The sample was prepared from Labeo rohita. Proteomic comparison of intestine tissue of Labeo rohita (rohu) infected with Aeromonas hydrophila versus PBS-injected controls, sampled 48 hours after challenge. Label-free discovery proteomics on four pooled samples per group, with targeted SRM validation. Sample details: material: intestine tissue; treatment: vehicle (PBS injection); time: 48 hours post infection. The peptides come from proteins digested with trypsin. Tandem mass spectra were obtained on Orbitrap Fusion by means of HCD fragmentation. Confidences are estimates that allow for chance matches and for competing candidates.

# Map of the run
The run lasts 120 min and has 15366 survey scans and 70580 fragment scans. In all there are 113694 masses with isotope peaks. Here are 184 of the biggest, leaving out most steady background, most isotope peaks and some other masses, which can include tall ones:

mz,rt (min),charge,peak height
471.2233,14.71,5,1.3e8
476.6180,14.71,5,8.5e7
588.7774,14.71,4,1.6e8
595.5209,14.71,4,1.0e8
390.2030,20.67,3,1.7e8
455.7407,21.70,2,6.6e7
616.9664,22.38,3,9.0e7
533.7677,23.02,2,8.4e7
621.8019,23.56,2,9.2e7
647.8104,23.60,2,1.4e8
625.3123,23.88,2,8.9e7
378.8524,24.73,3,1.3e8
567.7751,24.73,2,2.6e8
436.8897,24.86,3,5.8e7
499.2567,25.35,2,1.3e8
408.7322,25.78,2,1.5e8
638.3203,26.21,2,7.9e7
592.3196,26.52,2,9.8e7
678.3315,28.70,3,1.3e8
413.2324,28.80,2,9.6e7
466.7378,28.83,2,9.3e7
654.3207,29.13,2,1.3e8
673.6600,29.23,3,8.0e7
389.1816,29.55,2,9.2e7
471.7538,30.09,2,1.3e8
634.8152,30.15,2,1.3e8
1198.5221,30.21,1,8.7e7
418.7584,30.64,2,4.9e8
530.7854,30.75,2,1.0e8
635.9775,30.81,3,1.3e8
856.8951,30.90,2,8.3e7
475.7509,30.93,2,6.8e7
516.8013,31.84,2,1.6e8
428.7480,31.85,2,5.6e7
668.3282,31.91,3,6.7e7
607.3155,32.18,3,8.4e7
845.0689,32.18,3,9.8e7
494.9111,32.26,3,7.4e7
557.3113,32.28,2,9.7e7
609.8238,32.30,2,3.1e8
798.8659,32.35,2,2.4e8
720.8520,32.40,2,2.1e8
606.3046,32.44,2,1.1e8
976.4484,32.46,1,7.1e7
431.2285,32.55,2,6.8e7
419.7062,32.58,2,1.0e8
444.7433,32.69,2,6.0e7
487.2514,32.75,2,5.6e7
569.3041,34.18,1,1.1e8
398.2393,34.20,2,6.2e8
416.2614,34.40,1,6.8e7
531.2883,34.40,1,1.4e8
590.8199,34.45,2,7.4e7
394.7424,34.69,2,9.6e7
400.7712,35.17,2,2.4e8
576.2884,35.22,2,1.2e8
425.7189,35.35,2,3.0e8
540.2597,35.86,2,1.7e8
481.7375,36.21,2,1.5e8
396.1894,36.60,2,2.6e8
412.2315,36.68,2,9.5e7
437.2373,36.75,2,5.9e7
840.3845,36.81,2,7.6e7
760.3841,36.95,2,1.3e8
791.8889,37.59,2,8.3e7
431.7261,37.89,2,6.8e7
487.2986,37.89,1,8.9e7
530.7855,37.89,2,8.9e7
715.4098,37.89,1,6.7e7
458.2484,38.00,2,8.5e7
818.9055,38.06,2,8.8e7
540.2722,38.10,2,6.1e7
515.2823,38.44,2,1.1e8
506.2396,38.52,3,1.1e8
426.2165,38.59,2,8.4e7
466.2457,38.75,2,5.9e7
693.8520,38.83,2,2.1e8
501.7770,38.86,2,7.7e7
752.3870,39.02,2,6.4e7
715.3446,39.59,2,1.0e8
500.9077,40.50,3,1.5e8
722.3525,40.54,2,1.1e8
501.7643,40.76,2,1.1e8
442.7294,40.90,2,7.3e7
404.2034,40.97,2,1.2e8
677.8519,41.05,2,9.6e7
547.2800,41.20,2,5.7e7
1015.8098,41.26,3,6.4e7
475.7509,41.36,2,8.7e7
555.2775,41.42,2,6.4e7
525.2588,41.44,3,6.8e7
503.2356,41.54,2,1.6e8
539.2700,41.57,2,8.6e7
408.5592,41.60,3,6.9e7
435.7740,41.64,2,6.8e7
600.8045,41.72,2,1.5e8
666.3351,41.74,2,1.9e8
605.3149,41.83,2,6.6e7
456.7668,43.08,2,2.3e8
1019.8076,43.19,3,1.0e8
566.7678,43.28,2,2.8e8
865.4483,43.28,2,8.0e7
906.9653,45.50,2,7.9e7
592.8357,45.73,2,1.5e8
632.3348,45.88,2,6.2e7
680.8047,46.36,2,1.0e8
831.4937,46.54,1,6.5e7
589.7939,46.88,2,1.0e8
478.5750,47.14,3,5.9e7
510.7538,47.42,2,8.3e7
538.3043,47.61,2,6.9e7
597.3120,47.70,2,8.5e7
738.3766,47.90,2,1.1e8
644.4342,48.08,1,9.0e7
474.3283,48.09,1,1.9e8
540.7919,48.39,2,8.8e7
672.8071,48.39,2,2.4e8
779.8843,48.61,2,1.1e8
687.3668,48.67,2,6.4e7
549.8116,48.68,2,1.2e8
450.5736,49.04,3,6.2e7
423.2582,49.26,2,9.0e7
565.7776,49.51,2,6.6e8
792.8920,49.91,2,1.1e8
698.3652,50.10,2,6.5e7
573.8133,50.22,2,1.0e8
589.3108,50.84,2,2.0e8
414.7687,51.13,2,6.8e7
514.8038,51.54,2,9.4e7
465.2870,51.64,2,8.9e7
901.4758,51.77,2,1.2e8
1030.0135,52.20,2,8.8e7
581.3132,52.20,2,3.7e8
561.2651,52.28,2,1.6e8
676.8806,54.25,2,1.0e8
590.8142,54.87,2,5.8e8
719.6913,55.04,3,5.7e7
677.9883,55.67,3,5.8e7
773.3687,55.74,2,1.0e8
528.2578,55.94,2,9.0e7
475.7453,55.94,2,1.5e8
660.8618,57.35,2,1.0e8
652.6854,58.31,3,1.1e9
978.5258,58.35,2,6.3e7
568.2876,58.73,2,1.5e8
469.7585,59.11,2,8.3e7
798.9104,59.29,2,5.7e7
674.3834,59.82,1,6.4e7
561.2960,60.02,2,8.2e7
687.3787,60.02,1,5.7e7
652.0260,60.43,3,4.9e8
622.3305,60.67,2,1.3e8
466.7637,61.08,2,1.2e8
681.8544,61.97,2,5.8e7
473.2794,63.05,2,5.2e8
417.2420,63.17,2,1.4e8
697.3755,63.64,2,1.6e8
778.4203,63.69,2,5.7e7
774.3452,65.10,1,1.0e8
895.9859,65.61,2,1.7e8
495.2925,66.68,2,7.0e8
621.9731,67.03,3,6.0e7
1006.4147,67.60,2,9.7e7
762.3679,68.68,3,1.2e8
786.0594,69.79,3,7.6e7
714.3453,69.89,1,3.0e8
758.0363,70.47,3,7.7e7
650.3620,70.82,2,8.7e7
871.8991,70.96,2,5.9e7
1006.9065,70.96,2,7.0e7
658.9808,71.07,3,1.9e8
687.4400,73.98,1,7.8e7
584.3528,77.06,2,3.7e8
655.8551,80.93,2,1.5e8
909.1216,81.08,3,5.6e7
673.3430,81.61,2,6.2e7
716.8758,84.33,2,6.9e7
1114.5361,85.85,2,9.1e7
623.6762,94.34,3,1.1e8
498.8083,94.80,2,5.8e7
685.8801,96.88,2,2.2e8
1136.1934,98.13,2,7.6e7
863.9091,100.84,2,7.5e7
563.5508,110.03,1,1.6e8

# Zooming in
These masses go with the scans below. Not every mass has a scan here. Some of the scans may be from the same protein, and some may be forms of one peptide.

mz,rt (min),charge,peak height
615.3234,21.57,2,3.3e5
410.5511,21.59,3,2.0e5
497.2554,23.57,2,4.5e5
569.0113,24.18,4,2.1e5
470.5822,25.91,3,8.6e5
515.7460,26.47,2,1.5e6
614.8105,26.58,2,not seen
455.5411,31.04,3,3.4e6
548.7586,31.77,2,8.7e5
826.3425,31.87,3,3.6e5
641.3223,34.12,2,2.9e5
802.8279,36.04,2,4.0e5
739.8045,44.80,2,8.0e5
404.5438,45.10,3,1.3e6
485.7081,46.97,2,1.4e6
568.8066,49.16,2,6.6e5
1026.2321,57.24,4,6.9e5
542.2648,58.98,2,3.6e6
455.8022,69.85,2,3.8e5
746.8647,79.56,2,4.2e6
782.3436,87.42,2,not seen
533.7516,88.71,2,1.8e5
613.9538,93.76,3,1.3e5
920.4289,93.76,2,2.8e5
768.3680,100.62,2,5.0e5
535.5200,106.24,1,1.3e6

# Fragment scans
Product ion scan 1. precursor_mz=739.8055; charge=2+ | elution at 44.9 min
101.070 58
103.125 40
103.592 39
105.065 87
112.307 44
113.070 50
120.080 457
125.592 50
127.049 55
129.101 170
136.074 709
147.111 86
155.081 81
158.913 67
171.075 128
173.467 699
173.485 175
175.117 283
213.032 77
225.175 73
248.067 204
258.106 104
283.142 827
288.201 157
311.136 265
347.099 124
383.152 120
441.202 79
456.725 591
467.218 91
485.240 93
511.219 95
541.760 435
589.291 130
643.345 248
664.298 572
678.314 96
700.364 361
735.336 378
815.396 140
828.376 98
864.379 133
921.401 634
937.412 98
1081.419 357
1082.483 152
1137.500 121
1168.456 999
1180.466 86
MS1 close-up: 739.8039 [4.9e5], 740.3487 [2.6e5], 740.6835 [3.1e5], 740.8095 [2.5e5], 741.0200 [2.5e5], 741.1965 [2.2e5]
Fragment ions: 175.117 = y1, 664.298 = y5, 735.336 = y6, 864.379 = y7, 921.401 = y8, 1081.419 = y9, 1168.456 = y10, 311.136 = b2, 283.142 = a2, 248.067 = internal SC[+57.0215], 258.106 = internal GEA, 347.099 = internal C[+57.0215]GE, 120.080 = imm(F), 136.074 = imm(Y)
Interpretation: FYSC[+57.0215]GEAPNYDR - 0.99
From: a variant or close relative of glutathione transferase (ROHU_031798, A0A498LNA1)

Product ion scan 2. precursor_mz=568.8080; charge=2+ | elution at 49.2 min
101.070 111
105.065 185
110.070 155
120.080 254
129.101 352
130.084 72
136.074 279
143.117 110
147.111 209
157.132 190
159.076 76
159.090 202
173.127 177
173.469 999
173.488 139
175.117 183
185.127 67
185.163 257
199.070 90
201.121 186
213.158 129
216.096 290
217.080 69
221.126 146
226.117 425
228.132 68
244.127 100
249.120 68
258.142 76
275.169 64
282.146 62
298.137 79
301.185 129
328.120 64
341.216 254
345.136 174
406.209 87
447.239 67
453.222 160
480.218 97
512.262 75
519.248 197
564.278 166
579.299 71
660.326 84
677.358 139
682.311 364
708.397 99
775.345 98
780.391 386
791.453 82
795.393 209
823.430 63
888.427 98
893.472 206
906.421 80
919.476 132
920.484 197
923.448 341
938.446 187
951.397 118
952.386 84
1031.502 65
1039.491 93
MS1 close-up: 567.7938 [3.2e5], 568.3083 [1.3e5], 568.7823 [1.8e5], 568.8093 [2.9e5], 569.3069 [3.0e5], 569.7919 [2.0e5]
Fragment ions: 175.117 = y1, 519.248 = y5, 682.311 = y6, 795.393 = y7, 923.448 = y8, 213.158 = b2, 341.216 = b3, 906.421 = y8-NH3, 453.222 = y8-H2O++, 185.163 = a2, 345.136 = internal SAEG, 101.070 = imm(Q), 136.074 = imm(Y)
Interpretation: LVQLYSAEGR via the M+1 peak - 0.90
From: E3 SUMO-protein ligase RanBP2 (H4Q32_030081, A0ABQ8MDT8)

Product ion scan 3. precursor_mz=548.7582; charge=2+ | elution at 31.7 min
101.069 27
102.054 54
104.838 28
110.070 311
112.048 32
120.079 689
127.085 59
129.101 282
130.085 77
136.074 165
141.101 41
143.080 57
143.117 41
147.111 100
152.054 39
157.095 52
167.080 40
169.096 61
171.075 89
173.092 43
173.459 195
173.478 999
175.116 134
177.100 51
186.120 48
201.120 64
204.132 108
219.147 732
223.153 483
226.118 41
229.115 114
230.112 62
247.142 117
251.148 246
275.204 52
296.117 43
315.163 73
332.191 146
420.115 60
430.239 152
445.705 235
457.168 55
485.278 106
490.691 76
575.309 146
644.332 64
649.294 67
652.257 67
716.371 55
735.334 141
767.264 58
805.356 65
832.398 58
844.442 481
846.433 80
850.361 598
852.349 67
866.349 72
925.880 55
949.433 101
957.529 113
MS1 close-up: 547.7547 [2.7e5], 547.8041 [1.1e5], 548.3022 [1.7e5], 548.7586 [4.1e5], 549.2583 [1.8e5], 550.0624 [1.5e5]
Fragment ions: 147.111 = y1, 204.132 = y2, 332.191 = y3, 575.309 = y6, 735.334 = y7, 850.361 = y8, 949.433 = y9, 247.142 = b2, 129.101 = y1-H2O, 130.085 = y1-NH3, 186.120 = y2-H2O, 315.163 = y3-NH3, 219.147 = a2, 420.115 = internal DC[+57.0215]GS, 101.069 = imm(Q), 120.079 = imm(F)
Interpretation: FVDC[+57.0215]GSVQGK - 0.99
From: NPC intracellular cholesterol transporter 2 (ROHU_030084, A0A498LSC6)

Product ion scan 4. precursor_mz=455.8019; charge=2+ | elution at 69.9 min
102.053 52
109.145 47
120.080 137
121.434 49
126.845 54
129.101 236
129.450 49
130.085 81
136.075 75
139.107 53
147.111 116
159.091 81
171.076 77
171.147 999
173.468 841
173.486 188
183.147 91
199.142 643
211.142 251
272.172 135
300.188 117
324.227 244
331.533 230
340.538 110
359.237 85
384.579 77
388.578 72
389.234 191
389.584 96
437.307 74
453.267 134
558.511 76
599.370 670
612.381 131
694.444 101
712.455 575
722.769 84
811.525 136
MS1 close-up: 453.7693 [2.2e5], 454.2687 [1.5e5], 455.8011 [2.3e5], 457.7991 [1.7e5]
Fragment ions: 147.111 = y1, 389.234 = y3, 599.370 = y5, 300.188 = y5++, 712.455 = y6, 811.525 = y7, 199.142 = b2, 129.101 = y1-H2O, 130.085 = y1-NH3, 694.444 = y6-H2O, 171.147 = a2, 183.147 = internal LP-CO, 211.142 = internal LP, 324.227 = internal LPL, 437.307 = internal LPLL, 453.267 = internal PLLE, 102.053 = imm(E)
Interpretation: VVLPLLEK - 0.99
From: E3 SUMO-protein ligase RanBP2 (H4Q32_030081, A0ABQ8MDT8)

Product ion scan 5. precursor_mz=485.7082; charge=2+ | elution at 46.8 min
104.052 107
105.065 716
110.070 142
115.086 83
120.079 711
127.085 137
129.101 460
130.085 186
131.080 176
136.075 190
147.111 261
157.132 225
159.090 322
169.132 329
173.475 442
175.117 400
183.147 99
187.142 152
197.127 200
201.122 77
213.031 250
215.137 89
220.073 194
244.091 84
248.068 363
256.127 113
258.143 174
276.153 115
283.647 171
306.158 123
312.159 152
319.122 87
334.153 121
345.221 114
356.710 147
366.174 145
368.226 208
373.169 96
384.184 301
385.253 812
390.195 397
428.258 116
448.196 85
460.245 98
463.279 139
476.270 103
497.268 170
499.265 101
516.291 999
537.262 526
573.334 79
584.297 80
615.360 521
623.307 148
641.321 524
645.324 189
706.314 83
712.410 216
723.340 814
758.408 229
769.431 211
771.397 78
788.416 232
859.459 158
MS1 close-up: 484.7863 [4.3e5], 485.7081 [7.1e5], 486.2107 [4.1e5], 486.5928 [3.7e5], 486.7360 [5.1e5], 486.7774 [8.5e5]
Fragment ions: 147.111 = y1, 276.153 = y2, 390.195 = y3, 537.262 = y4, 723.340 = y5, 248.068 = b2, 129.101 = y1-H2O, 130.085 = y1-NH3, 258.143 = y2-H2O, 373.169 = y3-NH3, 706.314 = y5-NH3, 220.073 = a2, 448.196 = internal WFN, 120.079 = imm(F), 159.090 = imm(W)
Interpretation: SC[+57.0215]WFNEK - 0.99
From: glutathione transferase (ROHU_031798, A0A498LNA1)

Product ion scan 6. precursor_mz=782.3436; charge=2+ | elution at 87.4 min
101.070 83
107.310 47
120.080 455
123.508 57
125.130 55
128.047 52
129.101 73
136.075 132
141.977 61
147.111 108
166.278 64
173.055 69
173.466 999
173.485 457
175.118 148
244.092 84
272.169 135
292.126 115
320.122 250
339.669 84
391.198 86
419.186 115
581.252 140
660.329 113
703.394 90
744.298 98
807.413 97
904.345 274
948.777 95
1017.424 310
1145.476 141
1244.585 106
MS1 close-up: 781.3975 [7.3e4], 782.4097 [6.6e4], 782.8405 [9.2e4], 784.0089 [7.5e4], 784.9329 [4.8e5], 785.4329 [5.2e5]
Fragment ions: 147.111 = y1, 581.252 = y5, 904.345 = y7, 1017.424 = y8, 1145.476 = y9, 173.055 = b2, 320.122 = b3, 419.186 = b4, 660.329 = b6, 129.101 = y1-H2O, 391.198 = y3-H2O, 292.126 = a3, 101.070 = imm(Q), 120.080 = imm(F), 136.075 = imm(Y)
Interpretation: N[+0.9840]GFVQLC[+57.0215]YGDFDK - 0.98
From: glutathione transferase (ROHU_031798, A0A498LNA1)

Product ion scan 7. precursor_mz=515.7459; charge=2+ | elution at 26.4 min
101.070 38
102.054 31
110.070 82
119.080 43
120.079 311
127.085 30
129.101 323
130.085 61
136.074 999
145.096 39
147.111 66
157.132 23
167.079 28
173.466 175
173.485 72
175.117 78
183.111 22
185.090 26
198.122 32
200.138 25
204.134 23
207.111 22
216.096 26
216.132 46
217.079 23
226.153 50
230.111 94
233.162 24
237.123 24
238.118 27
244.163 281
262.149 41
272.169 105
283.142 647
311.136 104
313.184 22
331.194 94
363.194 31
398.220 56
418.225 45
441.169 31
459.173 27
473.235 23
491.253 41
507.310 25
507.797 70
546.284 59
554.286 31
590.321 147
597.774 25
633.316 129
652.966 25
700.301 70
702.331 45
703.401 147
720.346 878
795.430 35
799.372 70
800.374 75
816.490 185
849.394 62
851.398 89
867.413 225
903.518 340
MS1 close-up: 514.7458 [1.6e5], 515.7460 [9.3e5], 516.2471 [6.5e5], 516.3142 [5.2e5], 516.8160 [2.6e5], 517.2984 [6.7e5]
Fragment ions: 147.111 = y1, 244.163 = y2, 331.194 = y3, 418.225 = y4, 546.284 = y5, 633.316 = y6, 720.346 = y7, 867.413 = y8, 311.136 = b2, 129.101 = y1-H2O, 130.085 = y1-NH3, 226.153 = y2-H2O, 313.184 = y3-H2O, 702.331 = y7-H2O, 849.394 = y8-H2O, 283.142 = a2, 167.079 = internal SP-H2O, 185.090 = internal SP, 216.096 = internal SQ, 101.070 = imm(Q), 120.079 = imm(F), 136.074 = imm(Y)
Interpretation: YFSSQSSPK - 0.99
From: Ubiquitin-conjugating enzyme E2 D2 (ROHU_018900, A0A498N8E5)

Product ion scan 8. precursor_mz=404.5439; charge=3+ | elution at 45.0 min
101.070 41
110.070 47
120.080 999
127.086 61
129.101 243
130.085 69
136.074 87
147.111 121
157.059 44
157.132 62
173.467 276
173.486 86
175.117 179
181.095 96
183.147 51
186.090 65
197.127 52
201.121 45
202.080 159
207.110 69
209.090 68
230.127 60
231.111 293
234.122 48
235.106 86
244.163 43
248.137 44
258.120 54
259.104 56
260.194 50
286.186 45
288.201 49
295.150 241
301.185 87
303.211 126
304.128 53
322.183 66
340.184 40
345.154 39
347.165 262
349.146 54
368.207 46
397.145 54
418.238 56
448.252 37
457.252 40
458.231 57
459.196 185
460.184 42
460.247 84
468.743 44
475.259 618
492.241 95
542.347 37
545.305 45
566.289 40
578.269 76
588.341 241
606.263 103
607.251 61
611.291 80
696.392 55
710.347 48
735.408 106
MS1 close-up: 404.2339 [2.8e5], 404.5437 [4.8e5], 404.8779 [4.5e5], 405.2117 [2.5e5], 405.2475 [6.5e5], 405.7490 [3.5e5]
Fragment ions: 147.111 = y1, 303.211 = y2, 418.238 = y3, 475.259 = y4, 588.341 = y5, 735.408 = y6, 368.207 = y6++, 468.743 = y8++, 129.101 = y1-H2O, 130.085 = y1-NH3, 286.186 = y2-NH3, 457.252 = y4-H2O, 458.231 = y4-NH3, 258.120 = b2-H2O, 259.104 = b2-NH3, 345.154 = b3-H2O, 459.196 = b4-H2O, 606.263 = b5-H2O, 607.251 = b5-NH3, 101.070 = a1, 248.137 = a2, 202.080 = internal SN, 207.110 = internal FS-CO, 235.106 = internal FS, 349.146 = internal FSN, 120.080 = imm(F)
Interpretation: QFSNFLGDRK - 0.99
From: glutathione transferase (ROHU_031798, A0A498LNA1)

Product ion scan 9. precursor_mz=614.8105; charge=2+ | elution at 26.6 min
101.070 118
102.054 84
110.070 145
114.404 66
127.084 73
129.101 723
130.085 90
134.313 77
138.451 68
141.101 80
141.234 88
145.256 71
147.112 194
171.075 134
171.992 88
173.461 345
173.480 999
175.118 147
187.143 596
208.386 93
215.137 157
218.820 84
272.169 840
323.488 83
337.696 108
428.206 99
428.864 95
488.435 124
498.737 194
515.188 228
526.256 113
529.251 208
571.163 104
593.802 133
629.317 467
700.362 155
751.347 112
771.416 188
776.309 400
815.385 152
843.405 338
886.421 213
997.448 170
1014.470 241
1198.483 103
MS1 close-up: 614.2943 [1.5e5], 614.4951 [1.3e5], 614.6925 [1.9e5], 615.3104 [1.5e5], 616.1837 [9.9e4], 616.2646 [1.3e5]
Fragment ions: 147.112 = y1, 629.317 = y5, 700.362 = y6, 815.385 = y7, 886.421 = y8, 1014.470 = y9, 215.137 = b2, 529.251 = b5, 129.101 = y1-H2O, 130.085 = y1-NH3, 997.448 = y9-NH3, 498.737 = y9-H2O++, 187.143 = a2, 101.070 = imm(Q), 102.054 = imm(E)
Interpretation: TIQADAPQQEK - 0.99
From: E3 SUMO-protein ligase RanBP2 (H4Q32_030081, A0ABQ8MDT8)

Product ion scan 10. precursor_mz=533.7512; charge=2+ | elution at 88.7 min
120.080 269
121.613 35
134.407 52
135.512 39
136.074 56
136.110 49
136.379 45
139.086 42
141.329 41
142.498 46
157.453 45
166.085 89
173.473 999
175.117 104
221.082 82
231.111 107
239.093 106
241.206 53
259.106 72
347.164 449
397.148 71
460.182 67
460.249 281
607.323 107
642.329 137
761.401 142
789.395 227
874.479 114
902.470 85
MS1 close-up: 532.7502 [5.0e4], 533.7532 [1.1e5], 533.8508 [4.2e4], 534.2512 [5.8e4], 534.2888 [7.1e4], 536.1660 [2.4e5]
Fragment ions: 175.117 = y1, 347.164 = y3, 460.249 = y4, 607.323 = y5, 259.106 = b2, 460.182 = b4, 231.111 = a2, 120.080 = imm(F)
Interpretation: [-17.0265]-QFSNFLGDR - 0.99
From: glutathione transferase (ROHU_031798, A0A498LNA1)

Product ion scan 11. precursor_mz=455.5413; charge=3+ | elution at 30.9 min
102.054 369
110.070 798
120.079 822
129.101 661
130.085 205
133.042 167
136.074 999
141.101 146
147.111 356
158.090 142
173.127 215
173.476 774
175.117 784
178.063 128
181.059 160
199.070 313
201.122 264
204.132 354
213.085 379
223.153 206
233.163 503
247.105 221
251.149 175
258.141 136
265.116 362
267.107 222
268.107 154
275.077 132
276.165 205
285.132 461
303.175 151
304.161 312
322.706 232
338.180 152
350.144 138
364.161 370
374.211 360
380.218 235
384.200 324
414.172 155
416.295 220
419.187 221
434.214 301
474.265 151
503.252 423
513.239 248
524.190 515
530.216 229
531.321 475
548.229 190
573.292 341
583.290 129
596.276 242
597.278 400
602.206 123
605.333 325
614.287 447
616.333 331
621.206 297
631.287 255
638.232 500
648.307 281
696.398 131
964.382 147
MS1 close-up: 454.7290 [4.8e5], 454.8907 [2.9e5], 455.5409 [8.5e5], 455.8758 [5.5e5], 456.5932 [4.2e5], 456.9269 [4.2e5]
Fragment ions: 147.111 = y1, 204.132 = y2, 364.161 = y3, 524.190 = y4, 638.232 = y5, 384.200 = b3, 513.239 = b4, 614.287 = b5, 129.101 = y1-H2O, 130.085 = y1-NH3, 621.206 = y5-NH3, 964.382 = y8-NH3, 596.276 = b5-H2O, 414.172 = internal FHE, 102.054 = imm(E), 110.070 = imm(H), 120.079 = imm(F), 133.042 = imm(C(cam))
Interpretation: VFHETLNC[+57.0215]C[+57.0215]GK - 0.99
From: CD81 protein (H4Q32_001536, A0ABQ8MID2)

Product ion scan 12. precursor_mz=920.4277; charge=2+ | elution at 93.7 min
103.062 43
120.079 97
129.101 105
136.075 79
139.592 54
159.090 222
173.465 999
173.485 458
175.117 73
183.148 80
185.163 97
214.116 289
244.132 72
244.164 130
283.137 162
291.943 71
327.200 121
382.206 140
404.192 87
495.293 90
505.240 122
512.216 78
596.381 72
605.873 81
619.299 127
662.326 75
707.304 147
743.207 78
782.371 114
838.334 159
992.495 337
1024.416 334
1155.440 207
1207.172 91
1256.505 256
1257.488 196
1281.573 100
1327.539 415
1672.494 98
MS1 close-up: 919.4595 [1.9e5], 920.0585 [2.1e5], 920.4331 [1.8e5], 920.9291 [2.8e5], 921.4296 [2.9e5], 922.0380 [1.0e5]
Fragment ions: 244.164 = y2, 404.192 = y3, 505.240 = y4, 707.304 = y6, 838.334 = y7, 1024.416 = y8, 1155.440 = y9, 1256.505 = y10, 1327.539 = y11, 214.116 = b3, 327.200 = b4, 129.101 = y1-H2O, 495.293 = b6-H2O, 159.090 = imm(W)
Interpretation: GGVLSVATMWMSDTC[+57.0215]PK - 0.99
From: CD81 protein (H4Q32_001536, A0ABQ8MID2)

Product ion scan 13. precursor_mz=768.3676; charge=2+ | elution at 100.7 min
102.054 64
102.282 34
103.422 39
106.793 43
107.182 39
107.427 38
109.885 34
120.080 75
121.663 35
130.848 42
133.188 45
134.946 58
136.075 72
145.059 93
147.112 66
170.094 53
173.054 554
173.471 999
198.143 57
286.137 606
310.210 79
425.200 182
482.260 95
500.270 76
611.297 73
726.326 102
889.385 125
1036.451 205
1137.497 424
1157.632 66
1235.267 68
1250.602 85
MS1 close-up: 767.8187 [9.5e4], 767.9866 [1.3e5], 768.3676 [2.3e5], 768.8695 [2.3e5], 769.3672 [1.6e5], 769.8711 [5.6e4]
Fragment ions: 147.112 = y1, 425.200 = y3, 611.297 = y5, 726.326 = y6, 889.385 = y7, 1036.451 = y8, 1137.497 = y9, 1250.602 = y10, 173.054 = b1, 286.137 = b2, 500.270 = b4, 482.260 = b4-H2O, 145.059 = a1, 102.054 = imm(E), 120.080 = imm(F), 136.075 = imm(Y)
Interpretation: [+43.0058]-ELITFYDSVYDK - 0.90
From: CD81 protein (H4Q32_001536, A0ABQ8MID2)

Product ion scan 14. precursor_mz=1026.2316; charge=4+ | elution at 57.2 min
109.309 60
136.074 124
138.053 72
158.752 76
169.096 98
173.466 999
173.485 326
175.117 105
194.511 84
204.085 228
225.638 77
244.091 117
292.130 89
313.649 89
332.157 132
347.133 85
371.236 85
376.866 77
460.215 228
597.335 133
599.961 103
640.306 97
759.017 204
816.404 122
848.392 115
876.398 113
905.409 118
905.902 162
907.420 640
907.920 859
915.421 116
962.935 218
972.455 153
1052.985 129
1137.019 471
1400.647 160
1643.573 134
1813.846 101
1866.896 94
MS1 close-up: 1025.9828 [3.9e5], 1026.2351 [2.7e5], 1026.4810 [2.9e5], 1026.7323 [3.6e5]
Fragment ions: 175.117 = y1, 371.236 = y3, 597.335 = y5, 1400.647 = y11, 1813.846 = y16, 907.420 = y16++, 1052.985 = y18++, 1137.019 = y20++, 876.398 = b9, 962.935 = b19++, 905.409 = b18-H2O++, 905.902 = b18-NH3++, 244.091 = internal GGE, 332.157 = internal PAY, 460.215 = internal PAYQ, 136.074 = imm(Y), 907.920 = y16++ 13C
Interpretation: MGGEGPPLHPQSPQQNTAPAYQPSAASPNYHYEPEPVR via the M+2 peak - 0.55; alternatively none of these - 0.45
From: LIM and SH3 domain 1-like protein (ROHU_029262, A0A498LWE3), if the peptide is right

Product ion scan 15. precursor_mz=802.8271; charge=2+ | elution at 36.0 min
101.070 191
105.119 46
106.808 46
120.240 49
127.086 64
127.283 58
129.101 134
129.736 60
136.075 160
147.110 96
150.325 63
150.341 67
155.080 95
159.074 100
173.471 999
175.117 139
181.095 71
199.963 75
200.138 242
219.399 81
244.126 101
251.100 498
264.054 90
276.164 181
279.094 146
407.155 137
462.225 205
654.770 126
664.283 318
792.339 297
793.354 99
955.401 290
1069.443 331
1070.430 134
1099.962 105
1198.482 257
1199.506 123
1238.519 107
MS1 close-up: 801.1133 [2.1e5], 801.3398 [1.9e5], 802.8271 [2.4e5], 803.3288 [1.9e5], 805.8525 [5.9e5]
Fragment ions: 175.117 = y1, 276.164 = y2, 462.225 = y4, 664.283 = y6, 792.339 = y7, 955.401 = y8, 1069.443 = y9, 1198.482 = y10, 279.094 = b2, 407.155 = b3, 654.770 = y11-H2O++, 251.100 = a2, 101.070 = imm(Q), 136.075 = imm(Y)
Interpretation: DYQENYQSDGETR - 0.99
From: Nuclease-sensitive element-binding 1-like isoform X1 (ROHU_037250, A0A498LW12)

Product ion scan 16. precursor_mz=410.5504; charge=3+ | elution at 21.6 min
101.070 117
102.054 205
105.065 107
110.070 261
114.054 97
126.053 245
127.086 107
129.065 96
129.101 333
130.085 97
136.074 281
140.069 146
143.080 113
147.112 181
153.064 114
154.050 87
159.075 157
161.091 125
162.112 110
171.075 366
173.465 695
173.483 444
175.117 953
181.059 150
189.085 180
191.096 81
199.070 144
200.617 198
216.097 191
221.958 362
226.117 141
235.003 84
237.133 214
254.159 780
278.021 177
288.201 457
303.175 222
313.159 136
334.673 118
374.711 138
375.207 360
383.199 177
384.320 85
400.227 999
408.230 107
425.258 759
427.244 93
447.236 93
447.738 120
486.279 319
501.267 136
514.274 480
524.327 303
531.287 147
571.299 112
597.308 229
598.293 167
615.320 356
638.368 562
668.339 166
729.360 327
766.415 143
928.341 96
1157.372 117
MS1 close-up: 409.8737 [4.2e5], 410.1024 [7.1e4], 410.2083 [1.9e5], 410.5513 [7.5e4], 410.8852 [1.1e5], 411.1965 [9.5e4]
Fragment ions: 175.117 = y1, 303.175 = y2, 400.227 = y3, 200.617 = y3++, 254.159 = b2, 514.274 = b4, 615.320 = b5, 729.360 = b6, 383.199 = y3-NH3, 237.133 = b2-NH3, 597.308 = b5-H2O, 598.293 = b5-NH3, 486.279 = a4, 101.070 = imm(Q), 136.074 = imm(Y)
Interpretation: RPPYTNTPQR - 0.99
From: Nuclease-sensitive element-binding 1-like isoform X1 (ROHU_037250, A0A498LW12)

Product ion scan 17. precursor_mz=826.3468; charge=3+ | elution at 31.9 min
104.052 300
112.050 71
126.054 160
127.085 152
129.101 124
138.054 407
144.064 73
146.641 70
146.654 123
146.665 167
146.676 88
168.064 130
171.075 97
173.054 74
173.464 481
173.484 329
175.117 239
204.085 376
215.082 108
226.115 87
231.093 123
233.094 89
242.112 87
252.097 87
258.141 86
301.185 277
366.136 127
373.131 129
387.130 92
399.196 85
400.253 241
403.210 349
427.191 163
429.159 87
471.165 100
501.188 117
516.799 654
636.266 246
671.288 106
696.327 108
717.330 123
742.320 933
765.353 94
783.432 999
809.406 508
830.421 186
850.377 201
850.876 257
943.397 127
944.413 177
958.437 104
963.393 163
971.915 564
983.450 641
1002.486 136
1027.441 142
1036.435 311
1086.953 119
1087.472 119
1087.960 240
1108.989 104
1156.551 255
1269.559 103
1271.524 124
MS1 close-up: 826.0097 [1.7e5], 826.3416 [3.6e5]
Fragment ions: 175.117 = y1, 403.210 = y3, 830.421 = y7, 1156.551 = y11, 850.377 = y16++, 943.397 = y18++, 971.915 = y19++, 1036.435 = y20++, 1086.953 = y21++, 173.054 = b2, 963.393 = y19-NH3++, 1027.441 = y20-H2O++, 387.130 = b4-H2O, 373.131 = internal EGGE, 104.052 = imm(M), 850.876 = y16++ 13C
Interpretation: GDMTEGGEGDENQGGPDQGNKPMR via the M+1 peak - 0.90
From: Nuclease-sensitive element-binding 1-like isoform X1 (ROHU_037250, A0A498LW12)

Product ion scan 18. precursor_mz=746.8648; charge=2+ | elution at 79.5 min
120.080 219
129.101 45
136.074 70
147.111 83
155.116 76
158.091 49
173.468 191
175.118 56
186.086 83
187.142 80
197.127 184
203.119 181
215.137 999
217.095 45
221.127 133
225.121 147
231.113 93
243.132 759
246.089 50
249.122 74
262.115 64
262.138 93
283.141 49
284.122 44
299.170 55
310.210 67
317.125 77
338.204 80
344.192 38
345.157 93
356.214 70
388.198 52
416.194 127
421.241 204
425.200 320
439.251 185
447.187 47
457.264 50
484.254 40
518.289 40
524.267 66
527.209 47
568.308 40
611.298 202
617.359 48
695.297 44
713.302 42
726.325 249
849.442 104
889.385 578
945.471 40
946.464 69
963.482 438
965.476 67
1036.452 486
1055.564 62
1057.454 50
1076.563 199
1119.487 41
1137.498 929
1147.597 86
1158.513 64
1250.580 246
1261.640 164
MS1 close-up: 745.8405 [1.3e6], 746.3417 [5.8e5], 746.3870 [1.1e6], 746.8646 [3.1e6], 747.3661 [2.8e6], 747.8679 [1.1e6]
Compared with scan 13, the neutral mass is about 43.01 Da lighter. Shared peaks include scan 13's y1, y3, y5, y6, y7, y8, y9 and y10. Moved by the same mass: scan 13's b2 to 243.132, b4 to 457.264.
Fragment ions: 147.111 = y1, 262.138 = y2, 425.200 = y3, 524.267 = y4, 611.298 = y5, 726.325 = y6, 889.385 = y7, 1036.452 = y8, 1137.498 = y9, 1250.580 = y10, 243.132 = b2, 356.214 = b3, 457.264 = b4, 129.101 = y1-H2O, 1119.487 = y9-H2O, 225.121 = b2-H2O, 338.204 = b3-H2O, 439.251 = b4-H2O, 215.137 = a2, 221.127 = internal TF-CO, 249.122 = internal TF, 527.209 = internal TFYD, 120.080 = imm(F), 136.074 = imm(Y)
Interpretation: ELITFYDSVYDK - 0.99
From: CD81 protein (H4Q32_001536, A0ABQ8MID2)
Likely also present: VMNAINTMVETLR, 2+, precursor 746.39. Ions: 175.118 = y1, 231.113 = b2, 345.157 = b3, 416.194 = b4, 518.289 = y4, 617.359 = y5, 849.442 = y7, 963.482 = y8, 1076.563 = y9, 1147.597 = y10, 1261.640 = y11

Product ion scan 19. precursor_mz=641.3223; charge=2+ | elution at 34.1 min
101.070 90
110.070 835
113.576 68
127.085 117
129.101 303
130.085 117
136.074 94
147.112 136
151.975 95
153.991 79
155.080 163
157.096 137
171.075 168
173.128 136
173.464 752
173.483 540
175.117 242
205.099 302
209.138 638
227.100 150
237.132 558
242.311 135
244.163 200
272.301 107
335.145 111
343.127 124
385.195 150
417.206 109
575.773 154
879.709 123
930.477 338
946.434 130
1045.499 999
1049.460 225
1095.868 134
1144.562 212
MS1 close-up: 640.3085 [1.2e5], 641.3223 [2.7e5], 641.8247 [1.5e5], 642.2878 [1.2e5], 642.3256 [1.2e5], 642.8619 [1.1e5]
Fragment ions: 175.117 = y1, 930.477 = y8, 1045.499 = y9, 1144.562 = y10, 237.132 = b2, 209.138 = a2, 110.070 = imm(H)
Interpretation: HVDAC[+57.0215]LTPVNR - 0.90
From: Reticulon (ROHU_033035, A0A498LGC7)

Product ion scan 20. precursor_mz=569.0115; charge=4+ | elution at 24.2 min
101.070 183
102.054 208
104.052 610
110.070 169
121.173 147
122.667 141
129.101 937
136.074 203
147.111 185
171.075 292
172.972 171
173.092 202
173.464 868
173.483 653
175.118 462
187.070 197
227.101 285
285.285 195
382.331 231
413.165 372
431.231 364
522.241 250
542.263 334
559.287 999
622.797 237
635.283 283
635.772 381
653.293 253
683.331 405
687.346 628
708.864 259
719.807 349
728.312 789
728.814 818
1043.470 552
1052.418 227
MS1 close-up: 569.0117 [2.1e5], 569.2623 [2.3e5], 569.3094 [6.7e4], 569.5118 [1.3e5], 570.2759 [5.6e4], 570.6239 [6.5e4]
Fragment ions: 175.118 = y1, 431.231 = y3, 559.287 = y4, 687.346 = y5, 1043.470 = b9, 522.241 = b9++, 635.283 = b11++, 728.312 = b13++, 542.263 = y4-NH3, 719.807 = b13-NH3++, 102.054 = a1, 187.070 = internal EG, 227.101 = internal PE, 413.165 = internal PEGE, 101.070 = imm(Q), 104.052 = imm(M), 728.814 = b13++ 13C
Interpretation: EKREEGENAPEGEMQQQQR - 0.90
From: Nuclease-sensitive element-binding 1-like isoform X1 (ROHU_037250, A0A498LW12)

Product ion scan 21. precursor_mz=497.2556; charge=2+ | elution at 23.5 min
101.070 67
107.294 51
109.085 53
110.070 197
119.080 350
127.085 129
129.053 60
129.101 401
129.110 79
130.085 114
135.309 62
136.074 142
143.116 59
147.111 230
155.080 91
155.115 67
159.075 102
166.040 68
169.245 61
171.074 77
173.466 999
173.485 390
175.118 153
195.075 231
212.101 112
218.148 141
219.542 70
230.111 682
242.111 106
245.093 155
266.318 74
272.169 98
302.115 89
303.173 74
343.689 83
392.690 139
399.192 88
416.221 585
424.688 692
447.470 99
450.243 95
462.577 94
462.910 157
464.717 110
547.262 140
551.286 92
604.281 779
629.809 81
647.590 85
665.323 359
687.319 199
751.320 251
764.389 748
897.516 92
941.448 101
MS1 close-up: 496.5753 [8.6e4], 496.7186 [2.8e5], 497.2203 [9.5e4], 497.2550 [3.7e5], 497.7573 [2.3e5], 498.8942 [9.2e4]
Fragment ions: 147.111 = y1, 218.148 = y2, 551.286 = y5, 665.323 = y6, 764.389 = y7, 230.111 = b2, 129.101 = y1-H2O, 130.085 = y1-NH3, 212.101 = b2-H2O, 101.070 = imm(Q)
Interpretation: TQVNTTMAK - 0.99
From: Reticulon (ROHU_033035, A0A498LGC7)
Likely also present: SGPM[+15.9949]GM[+15.9949]PGAR, 2+, precursor 496.72. Ions: 175.118 = y1, 242.111 = b3, 303.173 = y3, 547.262 = y5, 604.281 = y6, 751.320 = y7

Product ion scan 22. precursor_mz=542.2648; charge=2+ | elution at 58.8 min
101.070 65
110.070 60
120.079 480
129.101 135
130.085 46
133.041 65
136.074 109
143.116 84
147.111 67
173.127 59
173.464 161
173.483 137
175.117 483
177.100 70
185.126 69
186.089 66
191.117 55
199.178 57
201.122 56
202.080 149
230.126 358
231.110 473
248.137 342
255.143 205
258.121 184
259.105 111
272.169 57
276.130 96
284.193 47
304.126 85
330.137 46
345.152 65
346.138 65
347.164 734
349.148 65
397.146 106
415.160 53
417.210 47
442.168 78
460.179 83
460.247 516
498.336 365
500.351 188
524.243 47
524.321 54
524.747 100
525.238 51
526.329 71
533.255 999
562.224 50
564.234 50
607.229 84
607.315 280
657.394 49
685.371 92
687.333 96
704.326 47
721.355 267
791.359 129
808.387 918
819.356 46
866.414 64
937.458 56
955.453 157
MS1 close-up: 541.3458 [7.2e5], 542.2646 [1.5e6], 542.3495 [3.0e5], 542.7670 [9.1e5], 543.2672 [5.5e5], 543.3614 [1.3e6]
Relative to scan 10, this peptide measures about 17.03 Da heavier. Shared peaks include scan 10's y1, y3, y4 and y5. Shifted by that mass: that scan's b2 to 276.130.
Fragment ions: 175.117 = y1, 347.164 = y3, 460.247 = y4, 607.315 = y5, 721.355 = y6, 808.387 = y7, 955.453 = y8, 276.130 = b2, 330.137 = y3-NH3, 704.326 = y6-NH3, 791.359 = y7-NH3, 258.121 = b2-H2O, 259.105 = b2-NH3, 345.152 = b3-H2O, 346.138 = b3-NH3, 460.179 = b4-NH3, 101.070 = a1, 248.137 = a2, 533.255 = precursor-H2O++, 202.080 = internal SN, 349.148 = internal FSN, 120.079 = imm(F)
Interpretation: QFSNFLGDR - 0.99
From: glutathione transferase (ROHU_031798, A0A498LNA1)

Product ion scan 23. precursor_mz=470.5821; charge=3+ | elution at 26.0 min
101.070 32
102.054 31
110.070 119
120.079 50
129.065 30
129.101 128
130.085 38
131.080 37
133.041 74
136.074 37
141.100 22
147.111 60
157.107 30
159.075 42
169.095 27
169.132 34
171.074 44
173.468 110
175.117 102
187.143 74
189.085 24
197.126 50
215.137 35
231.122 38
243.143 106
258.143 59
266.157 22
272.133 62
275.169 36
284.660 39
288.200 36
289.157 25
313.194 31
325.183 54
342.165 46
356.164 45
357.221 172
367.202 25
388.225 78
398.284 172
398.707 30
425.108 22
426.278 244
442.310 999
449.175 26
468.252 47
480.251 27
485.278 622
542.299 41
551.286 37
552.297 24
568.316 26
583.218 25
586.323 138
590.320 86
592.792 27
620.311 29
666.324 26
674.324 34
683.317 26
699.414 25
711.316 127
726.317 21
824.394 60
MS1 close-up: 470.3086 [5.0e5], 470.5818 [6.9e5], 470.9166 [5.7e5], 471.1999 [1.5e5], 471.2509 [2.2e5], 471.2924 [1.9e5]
Fragment ions: 175.117 = y1, 289.157 = y2, 388.225 = y3, 485.278 = y4, 243.143 = y4++, 586.323 = y5, 266.157 = b2, 480.251 = b4, 551.286 = b5, 711.316 = b6, 356.164 = b6++, 824.394 = b7, 157.107 = y1-H2O, 272.133 = y2-NH3, 468.252 = y4-NH3, 568.316 = y5-H2O, 284.660 = y5-H2O++, 683.317 = a6, 110.070 = imm(H), 133.041 = imm(C(cam))
Interpretation: KHVDAC[+57.0215]LTPVNR - 0.99
From: Reticulon (ROHU_033035, A0A498LGC7)

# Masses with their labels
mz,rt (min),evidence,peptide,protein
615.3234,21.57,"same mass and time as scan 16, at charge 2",RPPYTNTPQR,Nuclease-sensitive element-binding 1-like isoform X1 (A0A498LW12)
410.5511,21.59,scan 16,RPPYTNTPQR,Nuclease-sensitive element-binding 1-like isoform X1 (A0A498LW12)
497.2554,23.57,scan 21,TQVNTTMAK,Reticulon (A0A498LGC7)
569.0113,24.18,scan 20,EKREEGENAPEGEMQQQQR,Nuclease-sensitive element-binding 1-like isoform X1 (A0A498LW12)
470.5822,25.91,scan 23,KHVDAC[+57.0215]LTPVNR,Reticulon (A0A498LGC7)
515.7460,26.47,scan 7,YFSSQSSPK,Ubiquitin-conjugating enzyme E2 D2 (A0A498N8E5)
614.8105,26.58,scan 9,TIQADAPQQEK,E3 SUMO-protein ligase RanBP2 (A0ABQ8MDT8)
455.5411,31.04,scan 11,VFHETLNC[+57.0215]C[+57.0215]GK,CD81 protein (A0ABQ8MID2)
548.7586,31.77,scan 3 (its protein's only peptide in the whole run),FVDC[+57.0215]GSVQGK,NPC intracellular cholesterol transporter 2 (A0A498LSC6) (rests on one peptide)
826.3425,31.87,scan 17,GDMTEGGEGDENQGGPDQGNKPMR via the M+1 peak,Nuclease-sensitive element-binding 1-like isoform X1 (A0A498LW12)
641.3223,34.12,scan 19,HVDAC[+57.0215]LTPVNR,Reticulon (A0A498LGC7)
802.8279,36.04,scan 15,DYQENYQSDGETR,Nuclease-sensitive element-binding 1-like isoform X1 (A0A498LW12)
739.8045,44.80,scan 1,FYSC[+57.0215]GEAPNYDR,a variant or close relative of glutathione transferase (A0A498LNA1)
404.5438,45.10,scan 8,QFSNFLGDRK,glutathione transferase (A0A498LNA1)
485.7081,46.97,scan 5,SC[+57.0215]WFNEK,glutathione transferase (A0A498LNA1)
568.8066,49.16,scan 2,LVQLYSAEGR via the M+1 peak,E3 SUMO-protein ligase RanBP2 (A0ABQ8MDT8)
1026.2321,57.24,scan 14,MGGEGPPLHPQSPQQNTAPAYQPSAASPNYHYEPEPVR via the M+2 peak (uncertain),"LIM and SH3 domain 1-like protein (A0A498LWE3), if the peptide is right"
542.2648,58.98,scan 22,QFSNFLGDR,glutathione transferase (A0A498LNA1)
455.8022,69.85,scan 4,VVLPLLEK,E3 SUMO-protein ligase RanBP2 (A0ABQ8MDT8)
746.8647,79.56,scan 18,ELITFYDSVYDK,CD81 protein (A0ABQ8MID2)
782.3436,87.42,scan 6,N[+0.9840]GFVQLC[+57.0215]YGDFDK,glutathione transferase (A0A498LNA1)
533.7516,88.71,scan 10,[-17.0265]-QFSNFLGDR,glutathione transferase (A0A498LNA1)
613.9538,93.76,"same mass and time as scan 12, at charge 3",GGVLSVATMWMSDTC[+57.0215]PK,CD81 protein (A0ABQ8MID2)
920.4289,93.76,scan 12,GGVLSVATMWMSDTC[+57.0215]PK,CD81 protein (A0ABQ8MID2)
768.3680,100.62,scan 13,[+43.0058]-ELITFYDSVYDK,CD81 protein (A0ABQ8MID2)
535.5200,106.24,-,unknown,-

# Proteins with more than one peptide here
- Scans 1, 5, 6, 8, 10 and 22: 5 peptides of glutathione transferase (ROHU_031798, A0A498LNA1) or of its close relatives.
- Scans 2, 4 and 9: 3 peptides of E3 SUMO-protein ligase RanBP2 (H4Q32_030081, A0ABQ8MDT8). These scans cover residues 584-591, 2255-2264 and 3539-3549 of its 5048 residues.
- Scans 11, 12, 13 and 18: 3 peptides of CD81 protein (H4Q32_001536, A0ABQ8MID2). These scans cover residues 51-62 and 81-108 of its 132 residues.
- Scans 15, 16, 17 and 20: 4 peptides of Nuclease-sensitive element-binding 1-like isoform X1 (ROHU_037250, A0A498LW12). These scans cover residues 137-168 and 190-223 of its 312 residues.
- Scans 19, 21 and 23: 3 peptides of Reticulon (ROHU_033035, A0A498LGC7). These scans cover residues 1064-1075 and 1145-1153 of its 1168 residues.